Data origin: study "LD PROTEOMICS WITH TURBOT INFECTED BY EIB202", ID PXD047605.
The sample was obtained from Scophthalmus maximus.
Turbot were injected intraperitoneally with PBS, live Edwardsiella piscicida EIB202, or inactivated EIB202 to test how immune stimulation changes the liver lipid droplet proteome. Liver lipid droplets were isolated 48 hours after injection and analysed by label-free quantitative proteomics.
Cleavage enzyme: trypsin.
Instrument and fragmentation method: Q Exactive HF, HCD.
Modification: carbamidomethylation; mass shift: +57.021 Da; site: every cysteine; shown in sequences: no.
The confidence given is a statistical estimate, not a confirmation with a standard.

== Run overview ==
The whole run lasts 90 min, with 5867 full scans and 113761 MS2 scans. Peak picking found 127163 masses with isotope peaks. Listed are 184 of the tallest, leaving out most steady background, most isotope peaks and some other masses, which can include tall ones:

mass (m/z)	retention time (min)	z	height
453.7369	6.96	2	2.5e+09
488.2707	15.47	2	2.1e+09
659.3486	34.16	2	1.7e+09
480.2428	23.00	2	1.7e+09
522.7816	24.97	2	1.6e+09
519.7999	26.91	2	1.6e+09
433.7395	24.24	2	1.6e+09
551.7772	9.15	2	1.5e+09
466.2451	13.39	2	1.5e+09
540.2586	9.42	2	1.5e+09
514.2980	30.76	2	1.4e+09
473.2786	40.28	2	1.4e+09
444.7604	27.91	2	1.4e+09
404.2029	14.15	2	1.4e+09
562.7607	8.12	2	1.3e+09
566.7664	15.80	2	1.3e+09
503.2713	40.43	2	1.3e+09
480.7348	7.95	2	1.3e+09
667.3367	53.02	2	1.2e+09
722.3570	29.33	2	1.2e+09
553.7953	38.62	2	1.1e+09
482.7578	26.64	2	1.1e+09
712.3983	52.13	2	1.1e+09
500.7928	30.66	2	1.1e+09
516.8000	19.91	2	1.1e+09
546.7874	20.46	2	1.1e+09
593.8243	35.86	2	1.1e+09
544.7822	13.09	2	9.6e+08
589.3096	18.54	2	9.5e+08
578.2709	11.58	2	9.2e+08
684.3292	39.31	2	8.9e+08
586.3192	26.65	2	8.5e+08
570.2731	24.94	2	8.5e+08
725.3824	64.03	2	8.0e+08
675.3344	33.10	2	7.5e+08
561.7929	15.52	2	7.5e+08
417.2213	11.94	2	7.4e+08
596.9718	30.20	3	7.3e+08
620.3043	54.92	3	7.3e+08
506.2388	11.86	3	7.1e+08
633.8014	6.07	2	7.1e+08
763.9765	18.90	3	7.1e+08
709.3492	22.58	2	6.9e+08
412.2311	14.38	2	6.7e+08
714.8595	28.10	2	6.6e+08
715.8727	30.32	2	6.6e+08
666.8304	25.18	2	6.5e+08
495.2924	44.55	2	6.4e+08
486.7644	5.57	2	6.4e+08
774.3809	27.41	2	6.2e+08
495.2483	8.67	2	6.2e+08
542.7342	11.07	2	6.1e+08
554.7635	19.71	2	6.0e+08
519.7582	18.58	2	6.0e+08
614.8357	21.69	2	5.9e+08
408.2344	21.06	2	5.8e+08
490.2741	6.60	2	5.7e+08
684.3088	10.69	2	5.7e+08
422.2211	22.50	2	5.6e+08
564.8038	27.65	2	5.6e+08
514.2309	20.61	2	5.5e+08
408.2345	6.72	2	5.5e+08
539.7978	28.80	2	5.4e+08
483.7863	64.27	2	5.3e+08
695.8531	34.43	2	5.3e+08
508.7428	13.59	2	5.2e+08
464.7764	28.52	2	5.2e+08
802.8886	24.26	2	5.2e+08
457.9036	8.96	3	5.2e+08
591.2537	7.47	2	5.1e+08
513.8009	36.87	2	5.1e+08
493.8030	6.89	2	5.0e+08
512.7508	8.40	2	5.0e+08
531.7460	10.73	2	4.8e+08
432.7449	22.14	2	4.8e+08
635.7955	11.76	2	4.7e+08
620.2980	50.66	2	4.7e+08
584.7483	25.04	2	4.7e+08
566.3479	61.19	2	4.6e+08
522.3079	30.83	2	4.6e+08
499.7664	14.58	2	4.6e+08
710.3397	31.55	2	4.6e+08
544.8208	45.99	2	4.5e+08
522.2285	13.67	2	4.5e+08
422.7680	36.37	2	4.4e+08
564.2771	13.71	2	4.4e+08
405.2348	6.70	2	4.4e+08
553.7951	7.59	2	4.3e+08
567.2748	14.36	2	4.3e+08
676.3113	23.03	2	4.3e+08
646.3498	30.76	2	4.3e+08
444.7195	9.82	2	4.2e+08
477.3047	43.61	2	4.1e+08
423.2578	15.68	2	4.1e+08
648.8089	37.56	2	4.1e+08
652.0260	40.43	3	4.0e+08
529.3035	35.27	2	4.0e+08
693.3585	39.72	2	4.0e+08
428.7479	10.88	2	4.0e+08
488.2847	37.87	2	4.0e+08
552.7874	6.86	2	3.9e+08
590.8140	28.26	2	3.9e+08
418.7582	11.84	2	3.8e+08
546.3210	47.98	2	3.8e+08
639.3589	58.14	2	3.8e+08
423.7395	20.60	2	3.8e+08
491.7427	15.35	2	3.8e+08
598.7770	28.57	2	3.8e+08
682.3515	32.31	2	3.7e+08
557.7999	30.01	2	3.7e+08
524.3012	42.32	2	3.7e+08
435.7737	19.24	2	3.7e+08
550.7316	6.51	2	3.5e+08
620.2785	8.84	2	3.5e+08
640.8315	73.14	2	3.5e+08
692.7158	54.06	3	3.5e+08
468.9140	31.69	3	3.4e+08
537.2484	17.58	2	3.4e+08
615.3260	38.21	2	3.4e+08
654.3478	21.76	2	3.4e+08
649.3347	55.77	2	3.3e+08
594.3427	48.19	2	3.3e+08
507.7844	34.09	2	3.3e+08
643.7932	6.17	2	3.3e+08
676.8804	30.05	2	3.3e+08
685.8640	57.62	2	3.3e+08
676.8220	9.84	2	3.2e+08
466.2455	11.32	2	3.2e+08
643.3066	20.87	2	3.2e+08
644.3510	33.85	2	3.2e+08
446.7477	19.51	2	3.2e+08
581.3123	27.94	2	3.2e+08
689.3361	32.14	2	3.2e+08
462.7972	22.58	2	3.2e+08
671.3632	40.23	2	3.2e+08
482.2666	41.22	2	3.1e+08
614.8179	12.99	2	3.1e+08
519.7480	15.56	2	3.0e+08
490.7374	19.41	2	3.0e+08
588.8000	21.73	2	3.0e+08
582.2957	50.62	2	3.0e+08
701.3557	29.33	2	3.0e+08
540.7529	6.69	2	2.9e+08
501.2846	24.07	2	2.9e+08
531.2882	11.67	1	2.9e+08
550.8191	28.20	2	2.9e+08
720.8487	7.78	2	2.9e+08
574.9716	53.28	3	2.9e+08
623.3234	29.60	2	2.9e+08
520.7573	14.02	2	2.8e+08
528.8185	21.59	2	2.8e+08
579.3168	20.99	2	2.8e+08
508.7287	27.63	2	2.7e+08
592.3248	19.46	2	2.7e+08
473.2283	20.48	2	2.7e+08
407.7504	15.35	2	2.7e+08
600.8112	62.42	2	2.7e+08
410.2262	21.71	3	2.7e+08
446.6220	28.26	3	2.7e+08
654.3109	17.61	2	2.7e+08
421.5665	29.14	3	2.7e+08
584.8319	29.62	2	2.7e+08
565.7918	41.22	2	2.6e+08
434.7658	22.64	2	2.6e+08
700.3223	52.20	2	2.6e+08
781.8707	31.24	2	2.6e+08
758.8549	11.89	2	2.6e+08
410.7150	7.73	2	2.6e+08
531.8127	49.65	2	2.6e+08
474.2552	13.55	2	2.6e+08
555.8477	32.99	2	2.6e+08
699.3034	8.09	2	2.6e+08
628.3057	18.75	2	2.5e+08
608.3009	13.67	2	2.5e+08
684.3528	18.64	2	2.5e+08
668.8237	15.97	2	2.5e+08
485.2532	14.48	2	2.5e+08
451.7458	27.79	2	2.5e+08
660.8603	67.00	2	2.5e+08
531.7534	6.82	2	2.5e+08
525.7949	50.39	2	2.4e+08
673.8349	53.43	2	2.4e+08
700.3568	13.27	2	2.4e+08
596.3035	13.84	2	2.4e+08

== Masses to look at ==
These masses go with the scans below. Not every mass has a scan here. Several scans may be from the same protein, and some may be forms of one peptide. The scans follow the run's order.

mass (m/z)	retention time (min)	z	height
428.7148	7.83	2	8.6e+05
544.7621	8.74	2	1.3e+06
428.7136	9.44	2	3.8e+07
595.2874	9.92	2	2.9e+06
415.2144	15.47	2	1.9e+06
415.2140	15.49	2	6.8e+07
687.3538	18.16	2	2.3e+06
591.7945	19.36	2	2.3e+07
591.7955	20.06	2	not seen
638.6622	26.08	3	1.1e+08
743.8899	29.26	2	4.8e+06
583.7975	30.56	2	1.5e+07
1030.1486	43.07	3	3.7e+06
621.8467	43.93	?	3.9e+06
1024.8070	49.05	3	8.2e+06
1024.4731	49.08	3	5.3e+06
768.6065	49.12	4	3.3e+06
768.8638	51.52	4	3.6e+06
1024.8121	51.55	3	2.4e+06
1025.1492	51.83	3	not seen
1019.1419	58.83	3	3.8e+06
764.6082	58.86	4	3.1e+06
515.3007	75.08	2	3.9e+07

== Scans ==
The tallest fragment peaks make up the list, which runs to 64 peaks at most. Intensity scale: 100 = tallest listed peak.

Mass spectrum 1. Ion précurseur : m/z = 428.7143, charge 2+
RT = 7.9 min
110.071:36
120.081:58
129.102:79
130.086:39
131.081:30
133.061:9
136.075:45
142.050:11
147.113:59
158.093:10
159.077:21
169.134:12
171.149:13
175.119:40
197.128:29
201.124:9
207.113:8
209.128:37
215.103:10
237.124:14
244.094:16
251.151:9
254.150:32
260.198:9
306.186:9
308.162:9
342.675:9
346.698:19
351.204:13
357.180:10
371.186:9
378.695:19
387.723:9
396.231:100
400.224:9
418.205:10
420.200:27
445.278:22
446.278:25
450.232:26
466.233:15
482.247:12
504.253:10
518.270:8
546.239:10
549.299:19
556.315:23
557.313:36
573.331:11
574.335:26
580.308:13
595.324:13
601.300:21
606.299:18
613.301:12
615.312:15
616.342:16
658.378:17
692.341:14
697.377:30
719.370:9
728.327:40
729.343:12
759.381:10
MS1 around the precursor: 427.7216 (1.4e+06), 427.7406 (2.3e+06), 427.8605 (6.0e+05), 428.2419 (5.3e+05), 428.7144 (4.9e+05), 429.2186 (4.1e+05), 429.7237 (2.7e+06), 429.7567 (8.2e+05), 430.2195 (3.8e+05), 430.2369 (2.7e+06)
ID: KDFDGFK
Chance of being right: 99%
Source protein: UTP--glucose-1-phosphate uridylyltransferase (F2P81_009764, A0A6A4SYH2)
Fragment ions: [(129.102, "y1-H2O"), (147.113, "y1"), (120.081, "immonium F"), (728.327, "y6"), (130.086, "y1-NH3"), (420.200, "parent-NH3++"), (466.233, "y4"), (351.204, "y3"), (613.301, "y5")]

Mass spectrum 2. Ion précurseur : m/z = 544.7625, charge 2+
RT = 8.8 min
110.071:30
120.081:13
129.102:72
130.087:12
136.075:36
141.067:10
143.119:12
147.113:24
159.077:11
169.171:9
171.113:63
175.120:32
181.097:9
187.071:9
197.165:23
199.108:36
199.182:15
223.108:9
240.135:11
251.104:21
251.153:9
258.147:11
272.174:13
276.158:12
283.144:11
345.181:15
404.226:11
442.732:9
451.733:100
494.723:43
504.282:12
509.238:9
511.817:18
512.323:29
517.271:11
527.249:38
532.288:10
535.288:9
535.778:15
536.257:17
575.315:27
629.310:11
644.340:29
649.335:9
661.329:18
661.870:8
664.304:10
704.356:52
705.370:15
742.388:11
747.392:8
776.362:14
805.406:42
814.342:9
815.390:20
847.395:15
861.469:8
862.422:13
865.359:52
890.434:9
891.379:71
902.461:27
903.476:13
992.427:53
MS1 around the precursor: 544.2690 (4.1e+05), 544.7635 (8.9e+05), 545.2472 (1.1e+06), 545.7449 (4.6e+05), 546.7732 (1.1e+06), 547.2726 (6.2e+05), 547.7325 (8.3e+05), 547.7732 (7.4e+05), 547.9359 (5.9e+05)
ID: ADPTEAEISR
Chance of being right: 99%
Source protein: UTP--glucose-1-phosphate uridylyltransferase (F2P81_009764, A0A6A4SYH2)
Fragment ions: [(451.733, "y8++"), (704.356, "y6"), (805.406, "y7"), (175.120, "y1"), (575.315, "y5"), (902.461, "y8"), (536.257, "parent-NH3++"), (504.282, "y4"), (159.077, "a2"), (509.238, "y9++"), (187.071, "b2"), (442.732, "y8-H2O++")]

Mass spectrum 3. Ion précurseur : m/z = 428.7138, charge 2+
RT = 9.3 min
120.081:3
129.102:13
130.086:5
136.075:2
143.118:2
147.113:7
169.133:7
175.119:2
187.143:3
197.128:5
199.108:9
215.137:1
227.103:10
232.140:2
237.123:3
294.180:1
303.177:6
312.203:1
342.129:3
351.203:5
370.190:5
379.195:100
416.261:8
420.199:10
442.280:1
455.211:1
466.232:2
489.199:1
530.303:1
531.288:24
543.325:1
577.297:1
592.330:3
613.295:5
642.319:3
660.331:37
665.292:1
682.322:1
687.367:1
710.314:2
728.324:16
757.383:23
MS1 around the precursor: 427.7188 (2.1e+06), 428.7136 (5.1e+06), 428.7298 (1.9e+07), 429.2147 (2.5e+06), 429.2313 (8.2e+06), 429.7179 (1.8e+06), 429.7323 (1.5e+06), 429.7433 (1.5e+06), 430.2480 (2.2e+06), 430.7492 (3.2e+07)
Same precursor as scan 1. Recurring here: scan 1's y1, y3, y4, y5 and y6.
ID: KDFDGFK
Chance of being right: 99%
Source protein: UTP--glucose-1-phosphate uridylyltransferase (F2P81_009764, A0A6A4SYH2)
Fragment ions: [(728.324, "y6"), (129.102, "y1-H2O"), (420.199, "parent-NH3++"), (227.103, "b2-NH3"), (147.113, "y1"), (613.295, "y5"), (351.203, "y3"), (130.086, "y1-NH3"), (120.081, "immonium F"), (710.314, "b6"), (466.232, "y4"), (294.180, "y2"), (489.199, "b4-NH3"), (682.322, "a6")]
Likely also present: VPEDLAGR [z=2] - y1 175.119, b2 197.128, y2 232.140, y3 303.177, y4 416.261, y5 531.288, y6 660.331, y7 757.383

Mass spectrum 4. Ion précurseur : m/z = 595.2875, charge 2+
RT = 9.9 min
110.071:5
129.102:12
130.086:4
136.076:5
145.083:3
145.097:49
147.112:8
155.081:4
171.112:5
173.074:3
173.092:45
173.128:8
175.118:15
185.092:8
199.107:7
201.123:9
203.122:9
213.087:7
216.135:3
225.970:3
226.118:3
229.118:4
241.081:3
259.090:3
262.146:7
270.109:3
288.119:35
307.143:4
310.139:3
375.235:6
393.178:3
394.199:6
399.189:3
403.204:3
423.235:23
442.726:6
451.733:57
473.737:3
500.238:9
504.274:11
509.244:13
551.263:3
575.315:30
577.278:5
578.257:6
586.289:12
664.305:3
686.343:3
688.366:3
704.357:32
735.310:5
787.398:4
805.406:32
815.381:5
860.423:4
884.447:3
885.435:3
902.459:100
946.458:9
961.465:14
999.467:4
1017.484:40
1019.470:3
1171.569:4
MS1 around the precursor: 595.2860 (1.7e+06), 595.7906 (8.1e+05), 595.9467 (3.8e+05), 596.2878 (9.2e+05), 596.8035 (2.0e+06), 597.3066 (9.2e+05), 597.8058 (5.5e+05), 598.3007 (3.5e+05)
Compared with scan 2, this peptide measures about 101.05 Da heavier. Shared peaks include scan 2's y1, y4, y5, y6, y7, y8, y8++ and y9++. Moved by the same mass: scan 2's b2 to 288.119 (b3 here).
ID: TADPTEAEISR
Chance of being right: 99%
Source protein: UTP--glucose-1-phosphate uridylyltransferase (F2P81_009764, A0A6A4SYH2)
Fragment ions: [(902.459, "y8"), (451.733, "y8++"), (145.097, "a2"), (173.092, "b2"), (1017.484, "y9"), (288.119, "b3"), (805.406, "y7"), (704.357, "y6"), (575.315, "y5"), (175.118, "y1"), (509.244, "y9++"), (586.289, "parent-H2O++"), (504.274, "y4"), (201.123, "int(IS)"), (500.238, "y9-H2O++"), (185.092, "int(DP-CO)"), (173.128, "int(IS-CO)"), (213.087, "int(DP)"), (199.107, "int(PT)"), (442.726, "y8-H2O++"), (394.199, "y7-H2O++"), (375.235, "y3"), (171.112, "int(PT-CO)"), (999.467, "y9-H2O"), (787.398, "y7-H2O"), (155.081, "b2-H2O"), (270.109, "b3-H2O"), (884.447, "y8-H2O"), (403.204, "y7++"), (885.435, "y8-NH3"), (686.343, "y6-H2O"), (399.189, "int(PTEA)")]

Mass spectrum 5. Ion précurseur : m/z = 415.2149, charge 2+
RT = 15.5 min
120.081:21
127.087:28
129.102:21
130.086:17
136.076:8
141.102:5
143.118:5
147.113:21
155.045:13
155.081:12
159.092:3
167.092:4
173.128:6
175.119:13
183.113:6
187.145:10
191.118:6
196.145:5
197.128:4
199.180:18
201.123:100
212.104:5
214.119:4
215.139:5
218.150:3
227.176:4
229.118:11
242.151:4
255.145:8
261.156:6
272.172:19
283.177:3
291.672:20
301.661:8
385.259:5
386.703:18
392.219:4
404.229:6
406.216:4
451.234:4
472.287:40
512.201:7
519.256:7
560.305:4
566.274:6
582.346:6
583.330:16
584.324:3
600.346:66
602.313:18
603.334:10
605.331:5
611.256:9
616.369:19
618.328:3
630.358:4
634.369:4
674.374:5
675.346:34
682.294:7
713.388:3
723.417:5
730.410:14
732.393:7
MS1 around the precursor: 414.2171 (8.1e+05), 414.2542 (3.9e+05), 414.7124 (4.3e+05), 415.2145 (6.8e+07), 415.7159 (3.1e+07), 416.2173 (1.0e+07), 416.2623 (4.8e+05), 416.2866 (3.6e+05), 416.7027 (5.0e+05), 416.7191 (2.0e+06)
ID: GPGVDWAK
Chance of being right: 99%
Source protein: UTP--glucose-1-phosphate uridylyltransferase (F2P81_009764, A0A6A4SYH2)
Fragment ions: [(201.123, "y2-NH3"), (675.346, "y6"), (127.087, "a2"), (129.102, "y1-H2O"), (147.113, "y1"), (386.703, "y7++"), (130.086, "y1-NH3"), (155.081, "b2"), (519.256, "y4"), (404.229, "y3"), (212.104, "b3"), (159.092, "immonium W"), (618.328, "y5"), (218.150, "y2")]

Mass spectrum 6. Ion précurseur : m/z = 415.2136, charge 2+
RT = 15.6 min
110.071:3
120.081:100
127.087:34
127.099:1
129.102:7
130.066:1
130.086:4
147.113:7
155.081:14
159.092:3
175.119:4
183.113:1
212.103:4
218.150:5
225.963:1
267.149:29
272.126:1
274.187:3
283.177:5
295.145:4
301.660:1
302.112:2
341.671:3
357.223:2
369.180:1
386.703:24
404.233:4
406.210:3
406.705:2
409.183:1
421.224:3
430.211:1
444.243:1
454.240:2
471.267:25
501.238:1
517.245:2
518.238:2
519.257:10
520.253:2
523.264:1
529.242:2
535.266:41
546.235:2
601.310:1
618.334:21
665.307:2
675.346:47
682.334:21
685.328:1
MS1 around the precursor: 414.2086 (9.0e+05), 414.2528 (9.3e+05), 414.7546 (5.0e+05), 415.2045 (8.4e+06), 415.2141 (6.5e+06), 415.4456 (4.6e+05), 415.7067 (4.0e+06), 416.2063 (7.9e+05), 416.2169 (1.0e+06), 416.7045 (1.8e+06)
The same precursor as scan 5 and at about the same time. The peaks in common include scan 5's b2, b3, y1, y2, y3, y4, y6 and y7++.
ID: GPGVDWAK
Chance of being right: 99%
Source protein: UTP--glucose-1-phosphate uridylyltransferase (F2P81_009764, A0A6A4SYH2)
Fragment ions: [(675.346, "y6"), (127.087, "a2"), (386.703, "y7++"), (155.081, "b2"), (519.257, "y4"), (147.113, "y1"), (129.102, "y1-H2O"), (218.150, "y2"), (404.233, "y3"), (212.103, "b3"), (130.086, "y1-NH3"), (406.210, "parent-H2O++"), (159.092, "immonium W"), (665.307, "b7-H2O"), (406.705, "parent-NH3++"), (302.112, "int(DW)"), (272.126, "int(GVD)"), (369.180, "int(PGVD)")]

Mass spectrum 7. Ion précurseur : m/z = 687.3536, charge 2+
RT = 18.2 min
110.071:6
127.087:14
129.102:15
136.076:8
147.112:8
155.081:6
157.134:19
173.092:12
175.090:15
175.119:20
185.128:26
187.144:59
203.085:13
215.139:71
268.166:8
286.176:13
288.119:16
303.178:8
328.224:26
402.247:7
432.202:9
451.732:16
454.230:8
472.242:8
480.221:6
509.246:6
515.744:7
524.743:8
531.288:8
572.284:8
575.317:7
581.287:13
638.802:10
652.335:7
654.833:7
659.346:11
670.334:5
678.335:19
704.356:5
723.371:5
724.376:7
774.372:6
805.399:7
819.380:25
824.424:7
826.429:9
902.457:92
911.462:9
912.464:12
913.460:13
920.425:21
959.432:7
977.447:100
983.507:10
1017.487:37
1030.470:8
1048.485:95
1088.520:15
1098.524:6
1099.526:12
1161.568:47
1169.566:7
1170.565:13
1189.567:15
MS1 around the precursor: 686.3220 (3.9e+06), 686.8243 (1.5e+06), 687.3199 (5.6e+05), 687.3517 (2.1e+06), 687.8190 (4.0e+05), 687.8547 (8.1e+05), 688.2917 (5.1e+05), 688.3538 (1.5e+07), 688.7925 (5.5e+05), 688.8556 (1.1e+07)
Compared with scan 4, this peptide measures about 184.13 Da heavier. Recurring here: that scan's y1, y5, y6, y7, y8, y8++, y9 and y9++. Shifted by that mass: scan 4's b3 to 472.242 (b5 here).
ID: LATADPTEAEISR
Chance of being right: 99%
Source protein: UTP--glucose-1-phosphate uridylyltransferase (F2P81_009764, A0A6A4SYH2)
Fragment ions: [(902.457, "y8"), (1017.487, "y9"), (185.128, "b2"), (175.119, "y1"), (157.134, "a2"), (451.732, "y8++"), (288.119, "int(TAD)"), (1189.567, "y11"), (1088.520, "y10"), (286.176, "b3"), (454.230, "b5-H2O"), (268.166, "b3-H2O"), (472.242, "b5"), (575.317, "y5"), (805.399, "y7"), (652.335, "b7-H2O"), (509.246, "y9++"), (670.334, "b7"), (704.356, "y6")]

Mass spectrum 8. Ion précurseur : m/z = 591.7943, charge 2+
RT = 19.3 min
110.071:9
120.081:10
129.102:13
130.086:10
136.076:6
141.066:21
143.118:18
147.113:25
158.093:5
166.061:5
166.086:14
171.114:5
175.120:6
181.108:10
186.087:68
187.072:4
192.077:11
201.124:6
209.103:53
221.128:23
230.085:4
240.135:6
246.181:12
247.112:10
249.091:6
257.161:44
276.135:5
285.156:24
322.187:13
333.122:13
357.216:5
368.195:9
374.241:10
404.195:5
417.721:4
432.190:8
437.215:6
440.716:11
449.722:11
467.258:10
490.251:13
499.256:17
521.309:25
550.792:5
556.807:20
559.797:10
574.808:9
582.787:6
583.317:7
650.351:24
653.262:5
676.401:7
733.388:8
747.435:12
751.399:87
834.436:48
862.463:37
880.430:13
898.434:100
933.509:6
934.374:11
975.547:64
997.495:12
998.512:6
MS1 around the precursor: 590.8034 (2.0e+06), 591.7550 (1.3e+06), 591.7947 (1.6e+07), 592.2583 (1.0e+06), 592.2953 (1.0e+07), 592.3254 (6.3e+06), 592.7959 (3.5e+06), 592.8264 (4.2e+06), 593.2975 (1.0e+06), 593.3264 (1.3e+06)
ID: GGAVM(ox)TEFQVK
Chance of being right: 99%
Source protein: UTP--glucose-1-phosphate uridylyltransferase (F2P81_009764, A0A6A4SYH2)
Fragment ions: [(898.434, "y7"), (751.399, "y6"), (186.087, "b3"), (834.436, "y7-CH4SO"), (257.161, "a4"), (147.113, "y1"), (521.309, "y4"), (285.156, "b4"), (650.351, "y5"), (143.118, "int(AV-CO)"), (499.256, "y8++"), (129.102, "y1-H2O"), (490.251, "y8-H2O++"), (880.430, "y7-H2O"), (997.495, "y8"), (246.181, "y2"), (449.722, "y7++"), (440.716, "y7-H2O++"), (130.086, "y1-NH3"), (120.081, "immonium F"), (467.258, "y8-CH4SO++"), (559.797, "parent-CH4SO++"), (374.241, "y3"), (247.112, "int(VM(ox))"), (368.195, "b5-CH4SO"), (733.388, "y6-H2O"), (432.190, "b5"), (933.509, "y8-CH4SO"), (582.787, "parent-H2O++"), (249.091, "int(M(ox)T)"), (171.114, "int(AV)"), (276.135, "int(FQ)"), (404.195, "a5"), (158.093, "a3"), (357.216, "y3-NH3"), (417.721, "y7-CH4SO++")]

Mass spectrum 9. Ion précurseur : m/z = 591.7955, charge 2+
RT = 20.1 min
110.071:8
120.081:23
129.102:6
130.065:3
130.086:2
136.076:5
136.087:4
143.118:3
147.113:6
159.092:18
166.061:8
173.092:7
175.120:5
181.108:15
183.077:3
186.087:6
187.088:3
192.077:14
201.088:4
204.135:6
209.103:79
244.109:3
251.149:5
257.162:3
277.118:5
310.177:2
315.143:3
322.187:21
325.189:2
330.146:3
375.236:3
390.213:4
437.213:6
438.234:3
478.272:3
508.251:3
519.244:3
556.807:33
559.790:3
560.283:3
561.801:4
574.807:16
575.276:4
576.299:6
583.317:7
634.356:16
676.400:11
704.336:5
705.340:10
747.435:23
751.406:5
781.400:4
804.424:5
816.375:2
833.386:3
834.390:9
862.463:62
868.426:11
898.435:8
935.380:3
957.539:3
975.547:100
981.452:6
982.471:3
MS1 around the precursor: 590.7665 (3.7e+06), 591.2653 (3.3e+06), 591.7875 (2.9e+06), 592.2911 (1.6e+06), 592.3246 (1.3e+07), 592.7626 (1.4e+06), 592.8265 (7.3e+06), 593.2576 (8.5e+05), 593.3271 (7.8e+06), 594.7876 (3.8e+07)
Same precursor as scan 8. Recurring here: scan 8's b3, y1, y6 and y7.
ID: GGAVM(ox)TEFQVK
Chance of being right: 90%
Source protein: UTP--glucose-1-phosphate uridylyltransferase (F2P81_009764, A0A6A4SYH2)
Fragment ions: [(120.081, "immonium F"), (898.435, "y7"), (186.087, "b3"), (129.102, "y1-H2O"), (147.113, "y1"), (751.406, "y6"), (130.086, "y1-NH3")]

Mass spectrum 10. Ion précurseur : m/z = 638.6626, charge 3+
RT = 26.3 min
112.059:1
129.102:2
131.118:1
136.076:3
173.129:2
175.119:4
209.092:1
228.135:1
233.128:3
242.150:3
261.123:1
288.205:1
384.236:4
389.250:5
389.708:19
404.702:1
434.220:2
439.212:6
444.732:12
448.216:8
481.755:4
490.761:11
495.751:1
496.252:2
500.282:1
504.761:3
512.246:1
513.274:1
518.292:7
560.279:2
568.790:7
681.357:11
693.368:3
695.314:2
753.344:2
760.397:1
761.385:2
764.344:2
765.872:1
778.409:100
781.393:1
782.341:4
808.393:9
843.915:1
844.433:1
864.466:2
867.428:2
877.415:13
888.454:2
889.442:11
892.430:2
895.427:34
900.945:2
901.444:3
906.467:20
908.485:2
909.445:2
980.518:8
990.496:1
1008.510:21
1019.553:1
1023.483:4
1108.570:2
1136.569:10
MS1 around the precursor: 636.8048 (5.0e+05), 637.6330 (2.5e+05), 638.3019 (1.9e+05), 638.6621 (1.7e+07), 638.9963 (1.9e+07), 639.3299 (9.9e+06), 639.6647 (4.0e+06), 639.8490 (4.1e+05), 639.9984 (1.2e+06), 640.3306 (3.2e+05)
ID: INRPPDDSIQPYETIR
Chance of being right: 99%
Source protein: UTP--glucose-1-phosphate uridylyltransferase (F2P81_009764, A0A6A4SYH2)
Fragment ions: [(778.409, "y6"), (895.427, "b8"), (1008.510, "b9"), (906.467, "y7"), (389.708, "y6++"), (877.415, "b8-H2O"), (444.732, "y7-H2O++"), (889.442, "y7-NH3"), (681.357, "y5"), (1136.569, "b10"), (808.393, "b7"), (448.216, "b8++"), (980.518, "a9"), (568.790, "b10++"), (518.292, "y4"), (439.212, "b8-H2O++"), (389.250, "y3"), (384.236, "b3"), (175.119, "y1"), (504.761, "b9++"), (693.368, "b6"), (242.150, "int(IQ)"), (136.076, "immonium Y"), (233.128, "int(PY-CO)"), (901.444, "y15++ isotope"), (1108.570, "a10"), (888.454, "y7-H2O"), (761.385, "y6-NH3"), (900.945, "y15++"), (892.430, "y15-NH3++"), (867.428, "a8"), (560.279, "b10-NH3++"), (495.751, "b9-H2O++"), (1019.553, "y8"), (404.702, "b7++"), (261.123, "int(PY)"), (500.282, "y4-H2O"), (288.205, "y2"), (228.135, "b2"), (765.872, "y13++"), (990.496, "b9-H2O"), (760.397, "y6-H2O")]

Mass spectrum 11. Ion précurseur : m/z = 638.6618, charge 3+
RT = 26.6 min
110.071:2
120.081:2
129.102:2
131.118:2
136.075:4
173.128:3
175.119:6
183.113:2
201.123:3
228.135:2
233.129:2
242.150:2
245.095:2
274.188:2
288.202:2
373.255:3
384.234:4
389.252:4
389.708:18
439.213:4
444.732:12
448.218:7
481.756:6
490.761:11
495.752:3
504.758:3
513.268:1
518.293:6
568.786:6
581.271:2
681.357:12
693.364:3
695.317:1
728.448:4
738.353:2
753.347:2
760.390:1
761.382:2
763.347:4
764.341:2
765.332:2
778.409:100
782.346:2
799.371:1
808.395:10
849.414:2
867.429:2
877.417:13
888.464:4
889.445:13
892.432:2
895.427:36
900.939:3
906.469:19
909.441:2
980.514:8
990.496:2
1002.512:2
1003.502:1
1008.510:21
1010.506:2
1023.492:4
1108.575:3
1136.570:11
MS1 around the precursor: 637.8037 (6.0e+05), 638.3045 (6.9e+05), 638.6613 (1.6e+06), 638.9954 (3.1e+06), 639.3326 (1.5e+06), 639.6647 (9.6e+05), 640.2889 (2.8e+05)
The same precursor as scan 10 and at about the same time. Shared peaks include that scan's y2, y3, y4, y5, y6, y6++, y7 and y15++.
ID: INRPPDDSIQPYETIR
Chance of being right: 99%
Source protein: UTP--glucose-1-phosphate uridylyltransferase (F2P81_009764, A0A6A4SYH2)
Fragment ions: [(778.409, "y6"), (895.427, "b8"), (1008.510, "b9"), (906.469, "y7"), (389.708, "y6++"), (877.417, "b8-H2O"), (889.445, "y7-NH3"), (444.732, "y7-H2O++"), (681.357, "y5"), (1136.570, "b10"), (808.395, "b7"), (980.514, "a9"), (448.218, "b8++"), (518.293, "y4"), (175.119, "y1"), (568.786, "b10++"), (888.464, "y7-H2O"), (136.075, "immonium Y"), (389.252, "y3"), (384.234, "b3"), (439.213, "b8-H2O++"), (201.123, "int(SI)"), (504.758, "b9++"), (173.128, "int(SI-CO)"), (495.752, "b9-H2O++"), (1108.575, "a10"), (693.364, "b6"), (900.939, "y15++"), (761.382, "y6-NH3"), (867.429, "a8"), (892.432, "y15-NH3++"), (288.202, "y2"), (990.496, "b9-H2O"), (228.135, "b2"), (242.150, "int(IQ)"), (183.113, "int(SI-H2O)")]

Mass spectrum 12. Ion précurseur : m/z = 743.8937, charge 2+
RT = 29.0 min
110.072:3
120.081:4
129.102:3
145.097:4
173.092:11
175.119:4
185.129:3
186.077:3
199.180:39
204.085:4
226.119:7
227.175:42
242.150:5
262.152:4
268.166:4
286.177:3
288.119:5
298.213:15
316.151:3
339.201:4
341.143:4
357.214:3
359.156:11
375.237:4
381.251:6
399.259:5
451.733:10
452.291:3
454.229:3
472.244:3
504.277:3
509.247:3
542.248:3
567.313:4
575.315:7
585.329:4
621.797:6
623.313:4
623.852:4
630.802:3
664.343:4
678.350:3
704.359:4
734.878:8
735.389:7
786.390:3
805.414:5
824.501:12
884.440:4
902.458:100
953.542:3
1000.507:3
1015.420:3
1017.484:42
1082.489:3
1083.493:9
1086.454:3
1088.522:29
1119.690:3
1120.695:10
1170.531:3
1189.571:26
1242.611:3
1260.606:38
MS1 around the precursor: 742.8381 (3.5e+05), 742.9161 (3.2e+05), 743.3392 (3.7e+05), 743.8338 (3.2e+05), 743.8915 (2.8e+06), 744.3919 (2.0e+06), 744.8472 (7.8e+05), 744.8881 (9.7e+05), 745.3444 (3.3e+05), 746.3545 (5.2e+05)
Compared with scan 7, the neutral mass is about 113.08 Da heavier. The peaks in common include scan 7's y5, y6, y8, y8++, y9, y9++, y10 and y11. Shifted by that mass: scan 7's b2 to 298.213 (b3 here), b3 to 399.259 (b4 here), b5 to 585.329 (b6 here).
ID: LLATADPTEAEISR
Chance of being right: 99%
Source protein: UTP--glucose-1-phosphate uridylyltransferase (F2P81_009764, A0A6A4SYH2)
Fragment ions: [(902.458, "y8"), (227.175, "b2"), (1017.484, "y9"), (199.180, "a2"), (1260.606, "y12"), (1088.522, "y10"), (1189.571, "y11"), (298.213, "b3"), (173.092, "int(AT)"), (359.156, "int(ATAD)"), (451.733, "y8++"), (575.315, "y5"), (621.797, "y12-H2O++"), (381.251, "b4-H2O"), (399.259, "b4"), (288.119, "int(TAD)"), (145.097, "int(AT-CO)"), (268.166, "int(LAT-H2O)"), (175.119, "y1"), (585.329, "b6"), (704.359, "y6"), (262.152, "y2"), (567.313, "b6-H2O"), (375.237, "y3"), (884.440, "y8-H2O"), (509.247, "y9++"), (452.291, "b5-H2O"), (357.214, "int(LATA)"), (504.277, "y4"), (185.129, "int(LA)"), (630.802, "y12++"), (286.177, "int(LAT)"), (678.350, "y13-H2O++")]

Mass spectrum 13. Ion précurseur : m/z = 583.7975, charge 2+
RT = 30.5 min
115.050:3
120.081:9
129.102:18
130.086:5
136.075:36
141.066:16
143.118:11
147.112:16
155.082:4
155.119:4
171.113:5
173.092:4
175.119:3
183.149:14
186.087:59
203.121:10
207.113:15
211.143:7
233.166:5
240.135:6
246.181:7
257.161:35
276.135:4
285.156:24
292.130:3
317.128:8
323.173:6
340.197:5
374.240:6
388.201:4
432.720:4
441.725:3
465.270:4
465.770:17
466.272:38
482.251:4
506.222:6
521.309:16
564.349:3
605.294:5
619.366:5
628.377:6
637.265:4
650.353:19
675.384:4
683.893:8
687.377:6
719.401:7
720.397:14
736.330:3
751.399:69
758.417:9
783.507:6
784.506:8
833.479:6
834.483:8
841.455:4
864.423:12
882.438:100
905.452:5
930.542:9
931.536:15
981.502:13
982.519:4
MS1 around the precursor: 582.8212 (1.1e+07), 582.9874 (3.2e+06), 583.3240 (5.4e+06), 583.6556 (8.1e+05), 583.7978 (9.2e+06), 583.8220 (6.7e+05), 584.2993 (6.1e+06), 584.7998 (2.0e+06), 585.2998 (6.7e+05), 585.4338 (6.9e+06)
Against scan 8, this peptide measures about 15.99 Da lighter. Shared peaks include that scan's b3, b4, y1, y2, y3, y4, y5 and y6. Moved by the same mass, divided by the ion's charge: that scan's y7 to 882.438, y7++ to 441.725, y8 to 981.502.
ID: GGAVMTEFQVK
Chance of being right: 99%
Source protein: UTP--glucose-1-phosphate uridylyltransferase (F2P81_009764, A0A6A4SYH2)
Fragment ions: [(882.438, "y7"), (751.399, "y6"), (186.087, "b3"), (257.161, "a4"), (285.156, "b4"), (650.353, "y5"), (129.102, "y1-H2O"), (521.309, "y4"), (147.112, "y1"), (981.502, "y8"), (864.423, "y7-H2O"), (143.118, "int(AV-CO)"), (120.081, "immonium F"), (246.181, "y2"), (506.222, "int(TEFQ)"), (374.240, "y3"), (171.113, "int(AV)"), (130.086, "y1-NH3"), (432.720, "y7-H2O++"), (276.135, "int(FQ)"), (482.251, "y8-H2O++"), (115.050, "b2"), (441.725, "y7++")]

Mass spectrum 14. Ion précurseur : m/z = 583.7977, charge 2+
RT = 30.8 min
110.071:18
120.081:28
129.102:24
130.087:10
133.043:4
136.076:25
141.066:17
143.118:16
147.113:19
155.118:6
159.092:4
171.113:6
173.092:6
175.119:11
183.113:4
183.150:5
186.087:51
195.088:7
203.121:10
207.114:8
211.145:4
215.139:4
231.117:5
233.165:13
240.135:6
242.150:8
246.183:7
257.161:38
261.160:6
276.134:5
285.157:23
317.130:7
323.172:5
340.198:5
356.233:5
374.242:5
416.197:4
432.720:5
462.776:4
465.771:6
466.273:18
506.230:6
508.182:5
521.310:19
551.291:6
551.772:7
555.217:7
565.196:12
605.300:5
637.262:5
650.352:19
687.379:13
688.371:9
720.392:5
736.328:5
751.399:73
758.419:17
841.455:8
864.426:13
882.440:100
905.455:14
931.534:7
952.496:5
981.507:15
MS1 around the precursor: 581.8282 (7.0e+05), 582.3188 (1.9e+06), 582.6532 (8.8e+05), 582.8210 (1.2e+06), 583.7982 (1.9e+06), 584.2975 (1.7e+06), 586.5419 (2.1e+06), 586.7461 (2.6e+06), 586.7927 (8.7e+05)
The same precursor as scan 13 and at about the same time. The peaks in common include scan 13's y1, y2, y3, y4, y5, y6, y7 and y8.
ID: GGAVMTEFQVK
Chance of being right: 99%
Source protein: UTP--glucose-1-phosphate uridylyltransferase (F2P81_009764, A0A6A4SYH2)
Fragment ions: [(882.440, "y7"), (751.399, "y6"), (186.087, "b3"), (257.161, "a4"), (120.081, "immonium F"), (129.102, "y1-H2O"), (285.157, "b4"), (521.310, "y4"), (147.113, "y1"), (650.352, "y5"), (143.118, "int(AV-CO)"), (981.507, "y8"), (864.426, "y7-H2O"), (130.087, "y1-NH3"), (203.121, "int(VM-CO)"), (246.183, "y2"), (171.113, "int(AV)"), (276.134, "int(FQ)"), (374.242, "y3"), (231.117, "int(VM)"), (432.720, "y7-H2O++"), (356.233, "y3-H2O"), (416.197, "b5")]

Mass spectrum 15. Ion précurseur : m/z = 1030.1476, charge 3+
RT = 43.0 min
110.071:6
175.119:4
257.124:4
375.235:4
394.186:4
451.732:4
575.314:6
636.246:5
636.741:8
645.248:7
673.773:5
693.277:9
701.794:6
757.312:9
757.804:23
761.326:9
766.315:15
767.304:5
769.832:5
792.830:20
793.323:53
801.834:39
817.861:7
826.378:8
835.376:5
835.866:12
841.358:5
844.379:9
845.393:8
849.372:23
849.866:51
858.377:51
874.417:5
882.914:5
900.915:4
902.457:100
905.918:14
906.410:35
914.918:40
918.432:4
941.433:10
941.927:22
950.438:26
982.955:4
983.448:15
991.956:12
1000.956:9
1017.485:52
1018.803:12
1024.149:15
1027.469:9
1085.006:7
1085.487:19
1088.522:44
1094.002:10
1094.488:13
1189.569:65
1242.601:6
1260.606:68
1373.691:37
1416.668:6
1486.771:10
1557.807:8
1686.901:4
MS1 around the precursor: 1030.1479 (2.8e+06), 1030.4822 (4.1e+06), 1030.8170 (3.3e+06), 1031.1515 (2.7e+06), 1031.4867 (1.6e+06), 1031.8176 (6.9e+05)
Relative to scan 12, the neutral mass is about 1601.65 Da heavier. Recurring here: that scan's y3, y5, y8, y8++, y9, y10, y11 and y12.
ID: QQHEESM(ox)HHELEALLATADPTEAEISR
Chance of being right: 99%
Source protein: UTP--glucose-1-phosphate uridylyltransferase (F2P81_009764, A0A6A4SYH2)
Fragment ions: [(902.457, "y8"), (1260.606, "y12"), (1189.569, "y11"), (793.323, "b13-NH3++"), (1017.485, "y9"), (858.377, "b14++"), (849.866, "b14-NH3++"), (1088.522, "y10"), (914.918, "b15++"), (801.834, "b13++"), (1373.691, "y13"), (906.410, "b15-NH3++"), (950.438, "b16++"), (849.372, "b14-H2O++"), (757.804, "b12-NH3++"), (941.927, "b16-NH3++"), (792.830, "b13-H2O++"), (1085.487, "b19-NH3++"), (766.315, "b12++"), (1024.149, "parent-H2O+++"), (905.918, "b15-H2O++"), (991.956, "b17-H2O++"), (1094.002, "b19++"), (941.433, "b16-H2O++"), (1486.771, "y14"), (1000.956, "b17++"), (1027.469, "b18-H2O++"), (693.277, "b11-NH3++"), (757.312, "b12-H2O++"), (1557.807, "y15"), (636.741, "b10-NH3++"), (645.248, "b10++"), (701.794, "b11++"), (1416.668, "y25++"), (575.314, "y5"), (1242.601, "y12-H2O"), (110.071, "immonium H"), (636.246, "b10-H2O++"), (375.235, "y3"), (257.124, "b2"), (451.732, "y8++"), (394.186, "b3"), (175.119, "y1")]

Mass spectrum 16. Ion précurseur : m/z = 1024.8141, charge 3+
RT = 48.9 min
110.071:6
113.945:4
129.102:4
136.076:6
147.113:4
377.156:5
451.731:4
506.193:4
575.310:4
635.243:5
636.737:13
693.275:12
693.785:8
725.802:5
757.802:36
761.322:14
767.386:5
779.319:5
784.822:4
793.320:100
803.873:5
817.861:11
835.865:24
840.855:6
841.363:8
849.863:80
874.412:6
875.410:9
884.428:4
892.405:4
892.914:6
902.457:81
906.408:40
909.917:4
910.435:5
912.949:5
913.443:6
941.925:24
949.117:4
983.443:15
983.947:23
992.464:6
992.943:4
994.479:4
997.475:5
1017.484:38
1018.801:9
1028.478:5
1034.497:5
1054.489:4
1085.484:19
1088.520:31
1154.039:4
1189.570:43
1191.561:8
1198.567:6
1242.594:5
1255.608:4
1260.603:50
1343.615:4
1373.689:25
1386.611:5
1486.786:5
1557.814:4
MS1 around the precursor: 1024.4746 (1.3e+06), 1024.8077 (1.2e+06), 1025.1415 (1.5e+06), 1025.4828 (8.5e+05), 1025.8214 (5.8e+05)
Relative to scan 15, the neutral mass is about 16.00 Da lighter. The peaks in common include that scan's y8++, y9, y10, y11, y12, y13, y14 and y15. Moved by the same mass, divided by the ion's charge: scan 15's b11++ to 693.785.
ID: QQHEESMHHELEALLATADPTEAEISR
Chance of being right: 90%
Source protein: UTP--glucose-1-phosphate uridylyltransferase (F2P81_009764, A0A6A4SYH2)
Fragment ions: [(902.457, "y8"), (1260.603, "y12"), (1189.570, "y11"), (1017.484, "y9"), (1088.520, "y10"), (1373.689, "y13"), (983.947, "b17-H2O++"), (1018.801, "parent-H2O+++"), (693.785, "b11++"), (841.363, "b14-H2O++"), (110.071, "immonium H"), (377.156, "b3-NH3"), (635.243, "b5-NH3"), (1028.478, "b18++"), (1242.594, "y12-H2O"), (1486.786, "y14"), (784.822, "b13-H2O++"), (506.193, "b4-NH3"), (451.731, "y8++"), (1557.814, "y15"), (575.310, "y5")]

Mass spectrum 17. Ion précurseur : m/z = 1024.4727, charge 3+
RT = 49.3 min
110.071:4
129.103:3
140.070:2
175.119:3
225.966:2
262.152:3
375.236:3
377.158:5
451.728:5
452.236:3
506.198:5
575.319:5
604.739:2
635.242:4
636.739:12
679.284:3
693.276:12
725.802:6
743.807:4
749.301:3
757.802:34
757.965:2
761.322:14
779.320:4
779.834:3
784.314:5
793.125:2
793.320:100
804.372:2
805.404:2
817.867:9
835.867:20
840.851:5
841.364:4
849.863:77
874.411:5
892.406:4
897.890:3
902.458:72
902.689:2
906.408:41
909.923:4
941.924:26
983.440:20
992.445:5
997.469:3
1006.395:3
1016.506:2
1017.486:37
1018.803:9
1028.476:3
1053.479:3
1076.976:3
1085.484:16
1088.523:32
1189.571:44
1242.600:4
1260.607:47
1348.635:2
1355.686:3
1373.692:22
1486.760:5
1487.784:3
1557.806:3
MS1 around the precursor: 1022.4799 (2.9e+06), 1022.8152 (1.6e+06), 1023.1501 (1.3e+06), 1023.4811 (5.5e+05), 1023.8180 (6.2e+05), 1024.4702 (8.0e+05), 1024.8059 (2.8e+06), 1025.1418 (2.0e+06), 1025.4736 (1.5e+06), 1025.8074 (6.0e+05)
Relative to scan 15, the neutral mass is about 17.02 Da lighter. Shared peaks include scan 15's y8, y8++, y9, y10, y11, y12, y13 and y15. Moved by the same mass, divided by the ion's charge: scan 15's b3 to 377.158, b10++ to 636.739, b11++ to 693.276, b12++ to 757.802, b13++ to 793.320.
ID: (pyro)-QQHEESM(ox)HHELEALLATADPTEAEISR
Chance of being right: 99%
Source protein: UTP--glucose-1-phosphate uridylyltransferase (F2P81_009764, A0A6A4SYH2)
Fragment ions: [(793.320, "b13++"), (849.863, "b14++"), (902.458, "y8"), (1260.607, "y12"), (1189.571, "y11"), (906.408, "b15++"), (1017.486, "y9"), (757.802, "b12++"), (1088.523, "y10"), (941.924, "b16++"), (1373.692, "y13"), (983.440, "b17-H2O++"), (1085.484, "b19++"), (636.739, "b10++"), (693.276, "b11++"), (1018.803, "parent-NH3+++"), (784.314, "b13-H2O++"), (451.728, "y8++"), (992.445, "b17++"), (575.319, "y5"), (506.198, "b4"), (840.851, "b14-H2O++"), (377.158, "b3"), (635.242, "b5"), (110.071, "immonium H"), (1242.600, "y12-H2O"), (1557.806, "y15"), (175.119, "y1"), (375.236, "y3"), (262.152, "y2"), (1355.686, "y13-H2O"), (897.890, "b15-NH3++"), (805.404, "y7")]

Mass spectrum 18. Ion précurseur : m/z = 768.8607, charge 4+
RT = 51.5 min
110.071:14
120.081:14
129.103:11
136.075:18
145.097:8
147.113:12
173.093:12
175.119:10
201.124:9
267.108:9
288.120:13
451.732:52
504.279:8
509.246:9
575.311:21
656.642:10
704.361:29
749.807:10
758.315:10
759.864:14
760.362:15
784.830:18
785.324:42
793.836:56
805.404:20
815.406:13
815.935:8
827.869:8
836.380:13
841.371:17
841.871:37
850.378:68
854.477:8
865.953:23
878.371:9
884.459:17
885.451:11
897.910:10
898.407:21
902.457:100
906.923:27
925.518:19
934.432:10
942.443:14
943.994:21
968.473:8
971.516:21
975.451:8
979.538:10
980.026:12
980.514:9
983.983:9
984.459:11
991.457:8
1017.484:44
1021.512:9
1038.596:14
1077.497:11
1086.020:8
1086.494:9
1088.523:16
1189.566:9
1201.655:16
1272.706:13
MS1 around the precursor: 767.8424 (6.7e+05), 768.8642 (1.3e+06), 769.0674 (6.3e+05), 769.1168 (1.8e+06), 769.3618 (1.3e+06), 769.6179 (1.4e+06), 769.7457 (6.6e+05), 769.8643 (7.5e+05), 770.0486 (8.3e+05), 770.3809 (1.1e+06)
The same neutral mass as scan 16, at another charge, but 3 min later. The peaks in common include that scan's y5, y8, y8++, y9, y10 and y11.
ID: QQHEESMHHELEALLATADPTEAEISR
Chance of being right: 99%
Source protein: UTP--glucose-1-phosphate uridylyltransferase (F2P81_009764, A0A6A4SYH2)
Fragment ions: [(902.457, "y8"), (850.378, "b14++"), (793.836, "b13++"), (451.732, "y8++"), (1017.484, "y9"), (785.324, "b13-NH3++"), (841.871, "b14-NH3++"), (704.361, "y6"), (906.923, "b15++"), (898.407, "b15-NH3++"), (575.311, "y5"), (805.404, "y7"), (784.830, "b13-H2O++"), (841.371, "b14-H2O++"), (1088.523, "y10"), (942.443, "b16++"), (110.071, "immonium H"), (288.120, "int(TAD)"), (173.093, "int(AT)"), (749.807, "b12-NH3++"), (175.119, "y1"), (758.315, "b12++"), (897.910, "b15-H2O++"), (267.108, "int(HE)"), (1189.566, "y11"), (509.246, "y9++"), (504.279, "y4"), (145.097, "int(AT-CO)")]
Likely also present: ISM(ox)AGVTSGNVAYLAEGIHAVTK [z=3] - y1 147.113, b2 201.124, y8 854.477, b10 934.432, y10 1038.596, y11 1201.655

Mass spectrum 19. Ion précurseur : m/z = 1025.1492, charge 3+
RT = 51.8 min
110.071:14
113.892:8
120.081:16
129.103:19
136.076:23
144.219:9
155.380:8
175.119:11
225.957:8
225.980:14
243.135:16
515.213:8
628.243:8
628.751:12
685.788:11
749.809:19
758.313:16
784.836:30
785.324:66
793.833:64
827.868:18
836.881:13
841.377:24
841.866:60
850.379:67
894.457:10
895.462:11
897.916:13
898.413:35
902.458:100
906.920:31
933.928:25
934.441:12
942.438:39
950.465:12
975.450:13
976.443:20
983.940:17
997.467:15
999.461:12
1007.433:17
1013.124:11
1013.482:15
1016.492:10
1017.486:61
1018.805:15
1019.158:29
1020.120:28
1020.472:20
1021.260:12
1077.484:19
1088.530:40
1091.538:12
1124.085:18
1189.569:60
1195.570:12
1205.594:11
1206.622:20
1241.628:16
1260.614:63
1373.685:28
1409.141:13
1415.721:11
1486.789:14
ID: QQHEESMHHELEALLATADPTEAEISR via the M+1 peak
Chance of being right: 90%
Source protein: UTP--glucose-1-phosphate uridylyltransferase (F2P81_009764, A0A6A4SYH2)
Fragment ions: [(902.458, "y8"), (850.379, "b14++"), (785.324, "b13-NH3++"), (793.833, "b13++"), (1260.614, "y12"), (1017.486, "y9"), (1189.569, "y11"), (841.866, "b14-NH3++"), (1088.530, "y10"), (942.438, "b16++"), (898.413, "b15-NH3++"), (906.920, "b15++"), (784.836, "b13-H2O++"), (1373.685, "y13"), (933.928, "b16-NH3++"), (841.377, "b14-H2O++"), (749.809, "b12-NH3++"), (1077.484, "b19-NH3++"), (758.313, "b12++"), (243.135, "int(EL)"), (1018.805, "parent-H2O+++"), (110.071, "immonium H"), (1486.789, "y14"), (897.916, "b15-H2O++"), (175.119, "y1"), (628.243, "b10-H2O++")]

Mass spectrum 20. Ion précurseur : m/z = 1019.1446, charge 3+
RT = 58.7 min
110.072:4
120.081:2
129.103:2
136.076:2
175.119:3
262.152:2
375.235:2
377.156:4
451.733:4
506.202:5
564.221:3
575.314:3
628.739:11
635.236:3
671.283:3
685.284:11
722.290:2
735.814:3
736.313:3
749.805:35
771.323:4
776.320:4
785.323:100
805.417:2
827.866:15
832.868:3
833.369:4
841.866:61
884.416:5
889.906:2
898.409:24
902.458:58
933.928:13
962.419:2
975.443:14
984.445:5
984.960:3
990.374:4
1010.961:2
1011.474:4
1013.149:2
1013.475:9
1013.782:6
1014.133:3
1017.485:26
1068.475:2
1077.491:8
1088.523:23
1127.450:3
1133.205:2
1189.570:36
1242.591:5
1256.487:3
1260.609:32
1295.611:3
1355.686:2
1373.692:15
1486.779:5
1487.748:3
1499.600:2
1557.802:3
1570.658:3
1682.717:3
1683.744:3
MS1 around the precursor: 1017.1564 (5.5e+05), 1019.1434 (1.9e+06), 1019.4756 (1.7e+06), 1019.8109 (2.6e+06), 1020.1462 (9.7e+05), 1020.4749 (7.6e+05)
Relative to scan 17, this peptide measures about 15.98 Da lighter. Shared peaks include that scan's y8, y8++, y9, y10, y11, y12, y13 and y15. Shifted by that mass, divided by the ion's charge: that scan's b10++ to 628.739, b11++ to 685.284, b12++ to 749.805, b13++ to 785.323, b14++ to 841.866.
ID: (pyro)-QQHEESMHHELEALLATADPTEAEISR
Chance of being right: 99%
Source protein: UTP--glucose-1-phosphate uridylyltransferase (F2P81_009764, A0A6A4SYH2)
Fragment ions: [(785.323, "b13++"), (841.866, "b14++"), (902.458, "y8"), (1189.570, "y11"), (749.805, "b12++"), (1260.609, "y12"), (1017.485, "y9"), (898.409, "b15++"), (1088.523, "y10"), (1373.692, "y13"), (975.443, "b17-H2O++"), (933.928, "b16++"), (628.739, "b10++"), (685.284, "b11++"), (1013.475, "parent-NH3+++"), (1077.491, "b19++"), (1242.591, "y12-H2O"), (984.445, "b17++"), (1486.779, "y14"), (506.202, "b4"), (110.072, "immonium H"), (990.374, "b8"), (377.156, "b3"), (833.369, "b14-H2O++ isotope"), (776.320, "b13-H2O++"), (451.733, "y8++"), (635.236, "b5"), (1557.802, "y15"), (575.314, "y5"), (832.868, "b14-H2O++"), (175.119, "y1"), (1682.717, "b14"), (1256.487, "b10"), (564.221, "b9++"), (262.152, "y2"), (375.235, "y3"), (1010.961, "b18-H2O++"), (1068.475, "b19-H2O++"), (1355.686, "y13-H2O")]

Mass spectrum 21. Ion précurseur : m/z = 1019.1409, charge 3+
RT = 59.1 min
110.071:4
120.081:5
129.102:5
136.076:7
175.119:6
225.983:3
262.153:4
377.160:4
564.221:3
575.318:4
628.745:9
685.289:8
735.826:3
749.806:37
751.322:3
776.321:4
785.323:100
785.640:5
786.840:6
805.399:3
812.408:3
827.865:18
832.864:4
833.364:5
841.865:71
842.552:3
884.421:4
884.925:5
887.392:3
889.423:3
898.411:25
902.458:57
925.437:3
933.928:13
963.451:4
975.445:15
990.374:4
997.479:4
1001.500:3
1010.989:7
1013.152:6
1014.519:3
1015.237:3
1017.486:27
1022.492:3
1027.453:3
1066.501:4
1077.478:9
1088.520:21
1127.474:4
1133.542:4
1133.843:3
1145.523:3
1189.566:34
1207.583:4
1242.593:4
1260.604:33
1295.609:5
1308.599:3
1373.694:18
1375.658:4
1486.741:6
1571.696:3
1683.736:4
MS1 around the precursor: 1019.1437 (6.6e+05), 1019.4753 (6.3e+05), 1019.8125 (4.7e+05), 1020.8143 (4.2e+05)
Same precursor as scan 20 and at about the same time. Recurring here: scan 20's y2, y5, y8, y9, y10, y11, y12 and y13.
ID: (pyro)-QQHEESMHHELEALLATADPTEAEISR
Chance of being right: 99%
Source protein: UTP--glucose-1-phosphate uridylyltransferase (F2P81_009764, A0A6A4SYH2)
Fragment ions: [(785.323, "b13++"), (841.865, "b14++"), (902.458, "y8"), (749.806, "b12++"), (1189.566, "y11"), (1260.604, "y12"), (1017.486, "y9"), (898.411, "b15++"), (1088.520, "y10"), (1373.694, "y13"), (975.445, "b17-H2O++"), (933.928, "b16++"), (628.745, "b10++"), (1077.478, "b19++"), (685.289, "b11++"), (1013.152, "parent-H2O+++"), (175.119, "y1"), (833.364, "b14-NH3++"), (990.374, "b8"), (776.321, "b13-H2O++"), (1242.593, "y12-H2O"), (832.864, "b14-H2O++"), (377.160, "b3"), (110.071, "immonium H"), (262.153, "y2"), (575.318, "y5"), (564.221, "b9++"), (805.399, "y7")]

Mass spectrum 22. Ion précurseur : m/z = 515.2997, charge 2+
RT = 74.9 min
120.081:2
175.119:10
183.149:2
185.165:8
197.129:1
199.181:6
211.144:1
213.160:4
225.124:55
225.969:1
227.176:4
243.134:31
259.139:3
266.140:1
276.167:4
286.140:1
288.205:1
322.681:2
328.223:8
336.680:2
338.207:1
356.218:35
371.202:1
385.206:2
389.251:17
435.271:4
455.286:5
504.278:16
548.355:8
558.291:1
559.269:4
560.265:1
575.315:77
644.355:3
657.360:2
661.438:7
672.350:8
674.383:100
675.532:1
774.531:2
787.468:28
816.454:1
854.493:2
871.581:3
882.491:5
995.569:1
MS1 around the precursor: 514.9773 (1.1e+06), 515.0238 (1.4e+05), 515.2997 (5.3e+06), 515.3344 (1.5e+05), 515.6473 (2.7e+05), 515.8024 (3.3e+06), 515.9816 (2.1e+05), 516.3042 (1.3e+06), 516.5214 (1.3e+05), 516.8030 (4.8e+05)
ID: (ac)-SLLVADLTR
Chance of being right: 99%
Source protein: UTP--glucose-1-phosphate uridylyltransferase (F2P81_009764, A0A6A4SYH2)
Fragment ions: [(674.383, "y6"), (575.315, "y5"), (225.124, "b2-H2O"), (356.218, "b3"), (243.134, "b2"), (787.468, "y7"), (389.251, "y3"), (504.278, "y4"), (175.119, "y1"), (328.223, "a3"), (185.165, "int(LV-CO)"), (199.181, "int(LL-CO)"), (455.286, "b4"), (227.176, "int(LL)"), (213.160, "int(LV)"), (276.167, "y2"), (259.139, "y2-NH3"), (657.360, "y6-NH3"), (338.207, "b3-H2O"), (286.140, "int(VAD)"), (558.291, "y5-NH3")]

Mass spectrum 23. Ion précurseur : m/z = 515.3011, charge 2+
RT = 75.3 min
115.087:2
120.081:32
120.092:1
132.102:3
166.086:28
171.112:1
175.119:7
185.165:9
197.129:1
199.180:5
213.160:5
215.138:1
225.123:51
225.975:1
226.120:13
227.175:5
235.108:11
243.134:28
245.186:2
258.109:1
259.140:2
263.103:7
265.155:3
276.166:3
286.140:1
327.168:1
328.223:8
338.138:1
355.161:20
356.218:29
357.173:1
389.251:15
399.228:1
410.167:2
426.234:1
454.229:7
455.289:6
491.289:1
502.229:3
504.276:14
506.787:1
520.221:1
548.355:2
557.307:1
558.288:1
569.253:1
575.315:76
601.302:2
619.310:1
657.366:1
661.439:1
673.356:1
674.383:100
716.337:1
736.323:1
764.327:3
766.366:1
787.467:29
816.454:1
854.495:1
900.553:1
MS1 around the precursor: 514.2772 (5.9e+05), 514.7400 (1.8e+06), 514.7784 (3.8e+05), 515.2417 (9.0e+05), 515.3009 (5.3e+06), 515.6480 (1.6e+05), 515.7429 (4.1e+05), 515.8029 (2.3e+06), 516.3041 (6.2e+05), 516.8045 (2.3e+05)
The same precursor as scan 22 and at about the same time. Recurring here: scan 22's b4, y1, y2, y3, y4, y5, y6 and y7.
ID: (ac)-SLLVADLTR
Chance of being right: 99%
Source protein: UTP--glucose-1-phosphate uridylyltransferase (F2P81_009764, A0A6A4SYH2)
Fragment ions: [(674.383, "y6"), (575.315, "y5"), (225.123, "b2-H2O"), (356.218, "b3"), (787.467, "y7"), (243.134, "b2"), (389.251, "y3"), (504.276, "y4"), (185.165, "int(LV-CO)"), (328.223, "a3"), (175.119, "y1"), (455.289, "b4"), (199.180, "int(LL-CO)"), (227.175, "int(LL)"), (213.160, "int(LV)"), (276.166, "y2"), (259.140, "y2-NH3"), (215.138, "a2"), (557.307, "y5-H2O"), (506.787, "parent-NH3++"), (286.140, "int(VAD)"), (558.288, "y5-NH3"), (171.112, "int(VA)"), (900.553, "y8")]

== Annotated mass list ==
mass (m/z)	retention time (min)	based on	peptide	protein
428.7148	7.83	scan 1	KDFDGFK	UTP--glucose-1-phosphate uridylyltransferase (A0A6A4SYH2)
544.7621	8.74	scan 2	ADPTEAEISR	UTP--glucose-1-phosphate uridylyltransferase (A0A6A4SYH2)
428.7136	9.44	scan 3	KDFDGFK	UTP--glucose-1-phosphate uridylyltransferase (A0A6A4SYH2)
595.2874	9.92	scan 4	TADPTEAEISR	UTP--glucose-1-phosphate uridylyltransferase (A0A6A4SYH2)
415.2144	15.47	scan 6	GPGVDWAK	UTP--glucose-1-phosphate uridylyltransferase (A0A6A4SYH2)
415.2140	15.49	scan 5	GPGVDWAK	UTP--glucose-1-phosphate uridylyltransferase (A0A6A4SYH2)
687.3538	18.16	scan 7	LATADPTEAEISR	UTP--glucose-1-phosphate uridylyltransferase (A0A6A4SYH2)
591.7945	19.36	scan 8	GGAVM(ox)TEFQVK	UTP--glucose-1-phosphate uridylyltransferase (A0A6A4SYH2)
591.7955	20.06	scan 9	GGAVM(ox)TEFQVK	UTP--glucose-1-phosphate uridylyltransferase (A0A6A4SYH2)
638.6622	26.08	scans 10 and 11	INRPPDDSIQPYETIR	UTP--glucose-1-phosphate uridylyltransferase (A0A6A4SYH2)
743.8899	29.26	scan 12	LLATADPTEAEISR	UTP--glucose-1-phosphate uridylyltransferase (A0A6A4SYH2)
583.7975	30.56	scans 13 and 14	GGAVMTEFQVK	UTP--glucose-1-phosphate uridylyltransferase (A0A6A4SYH2)
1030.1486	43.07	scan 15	QQHEESM(ox)HHELEALLATADPTEAEISR	UTP--glucose-1-phosphate uridylyltransferase (A0A6A4SYH2)
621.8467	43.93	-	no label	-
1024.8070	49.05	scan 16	QQHEESMHHELEALLATADPTEAEISR	UTP--glucose-1-phosphate uridylyltransferase (A0A6A4SYH2)
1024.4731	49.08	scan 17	(pyro)-QQHEESM(ox)HHELEALLATADPTEAEISR	UTP--glucose-1-phosphate uridylyltransferase (A0A6A4SYH2)
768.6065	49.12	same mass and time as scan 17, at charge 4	(pyro)-QQHEESM(ox)HHELEALLATADPTEAEISR	UTP--glucose-1-phosphate uridylyltransferase (A0A6A4SYH2)
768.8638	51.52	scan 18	QQHEESMHHELEALLATADPTEAEISR	UTP--glucose-1-phosphate uridylyltransferase (A0A6A4SYH2)
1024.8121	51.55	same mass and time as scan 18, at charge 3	QQHEESMHHELEALLATADPTEAEISR	UTP--glucose-1-phosphate uridylyltransferase (A0A6A4SYH2)
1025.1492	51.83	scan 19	QQHEESMHHELEALLATADPTEAEISR via the M+1 peak	UTP--glucose-1-phosphate uridylyltransferase (A0A6A4SYH2)
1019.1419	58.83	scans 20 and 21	(pyro)-QQHEESMHHELEALLATADPTEAEISR	UTP--glucose-1-phosphate uridylyltransferase (A0A6A4SYH2)
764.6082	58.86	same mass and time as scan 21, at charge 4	(pyro)-QQHEESMHHELEALLATADPTEAEISR	UTP--glucose-1-phosphate uridylyltransferase (A0A6A4SYH2)
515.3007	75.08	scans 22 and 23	(ac)-SLLVADLTR	UTP--glucose-1-phosphate uridylyltransferase (A0A6A4SYH2)

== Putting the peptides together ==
- Scans 1, 2, 3, 4, 5, 6, 7, 8, 9, 10, 11, 12, 13, 14, 15, 16, 17, 18, 19, 20, 21, 22 and 23: 10 peptides of UTP--glucose-1-phosphate uridylyltransferase (F2P81_009764, A0A6A4SYH2). These scans cover residues 73-92, 95-128 and 139-162 of its 577 residues.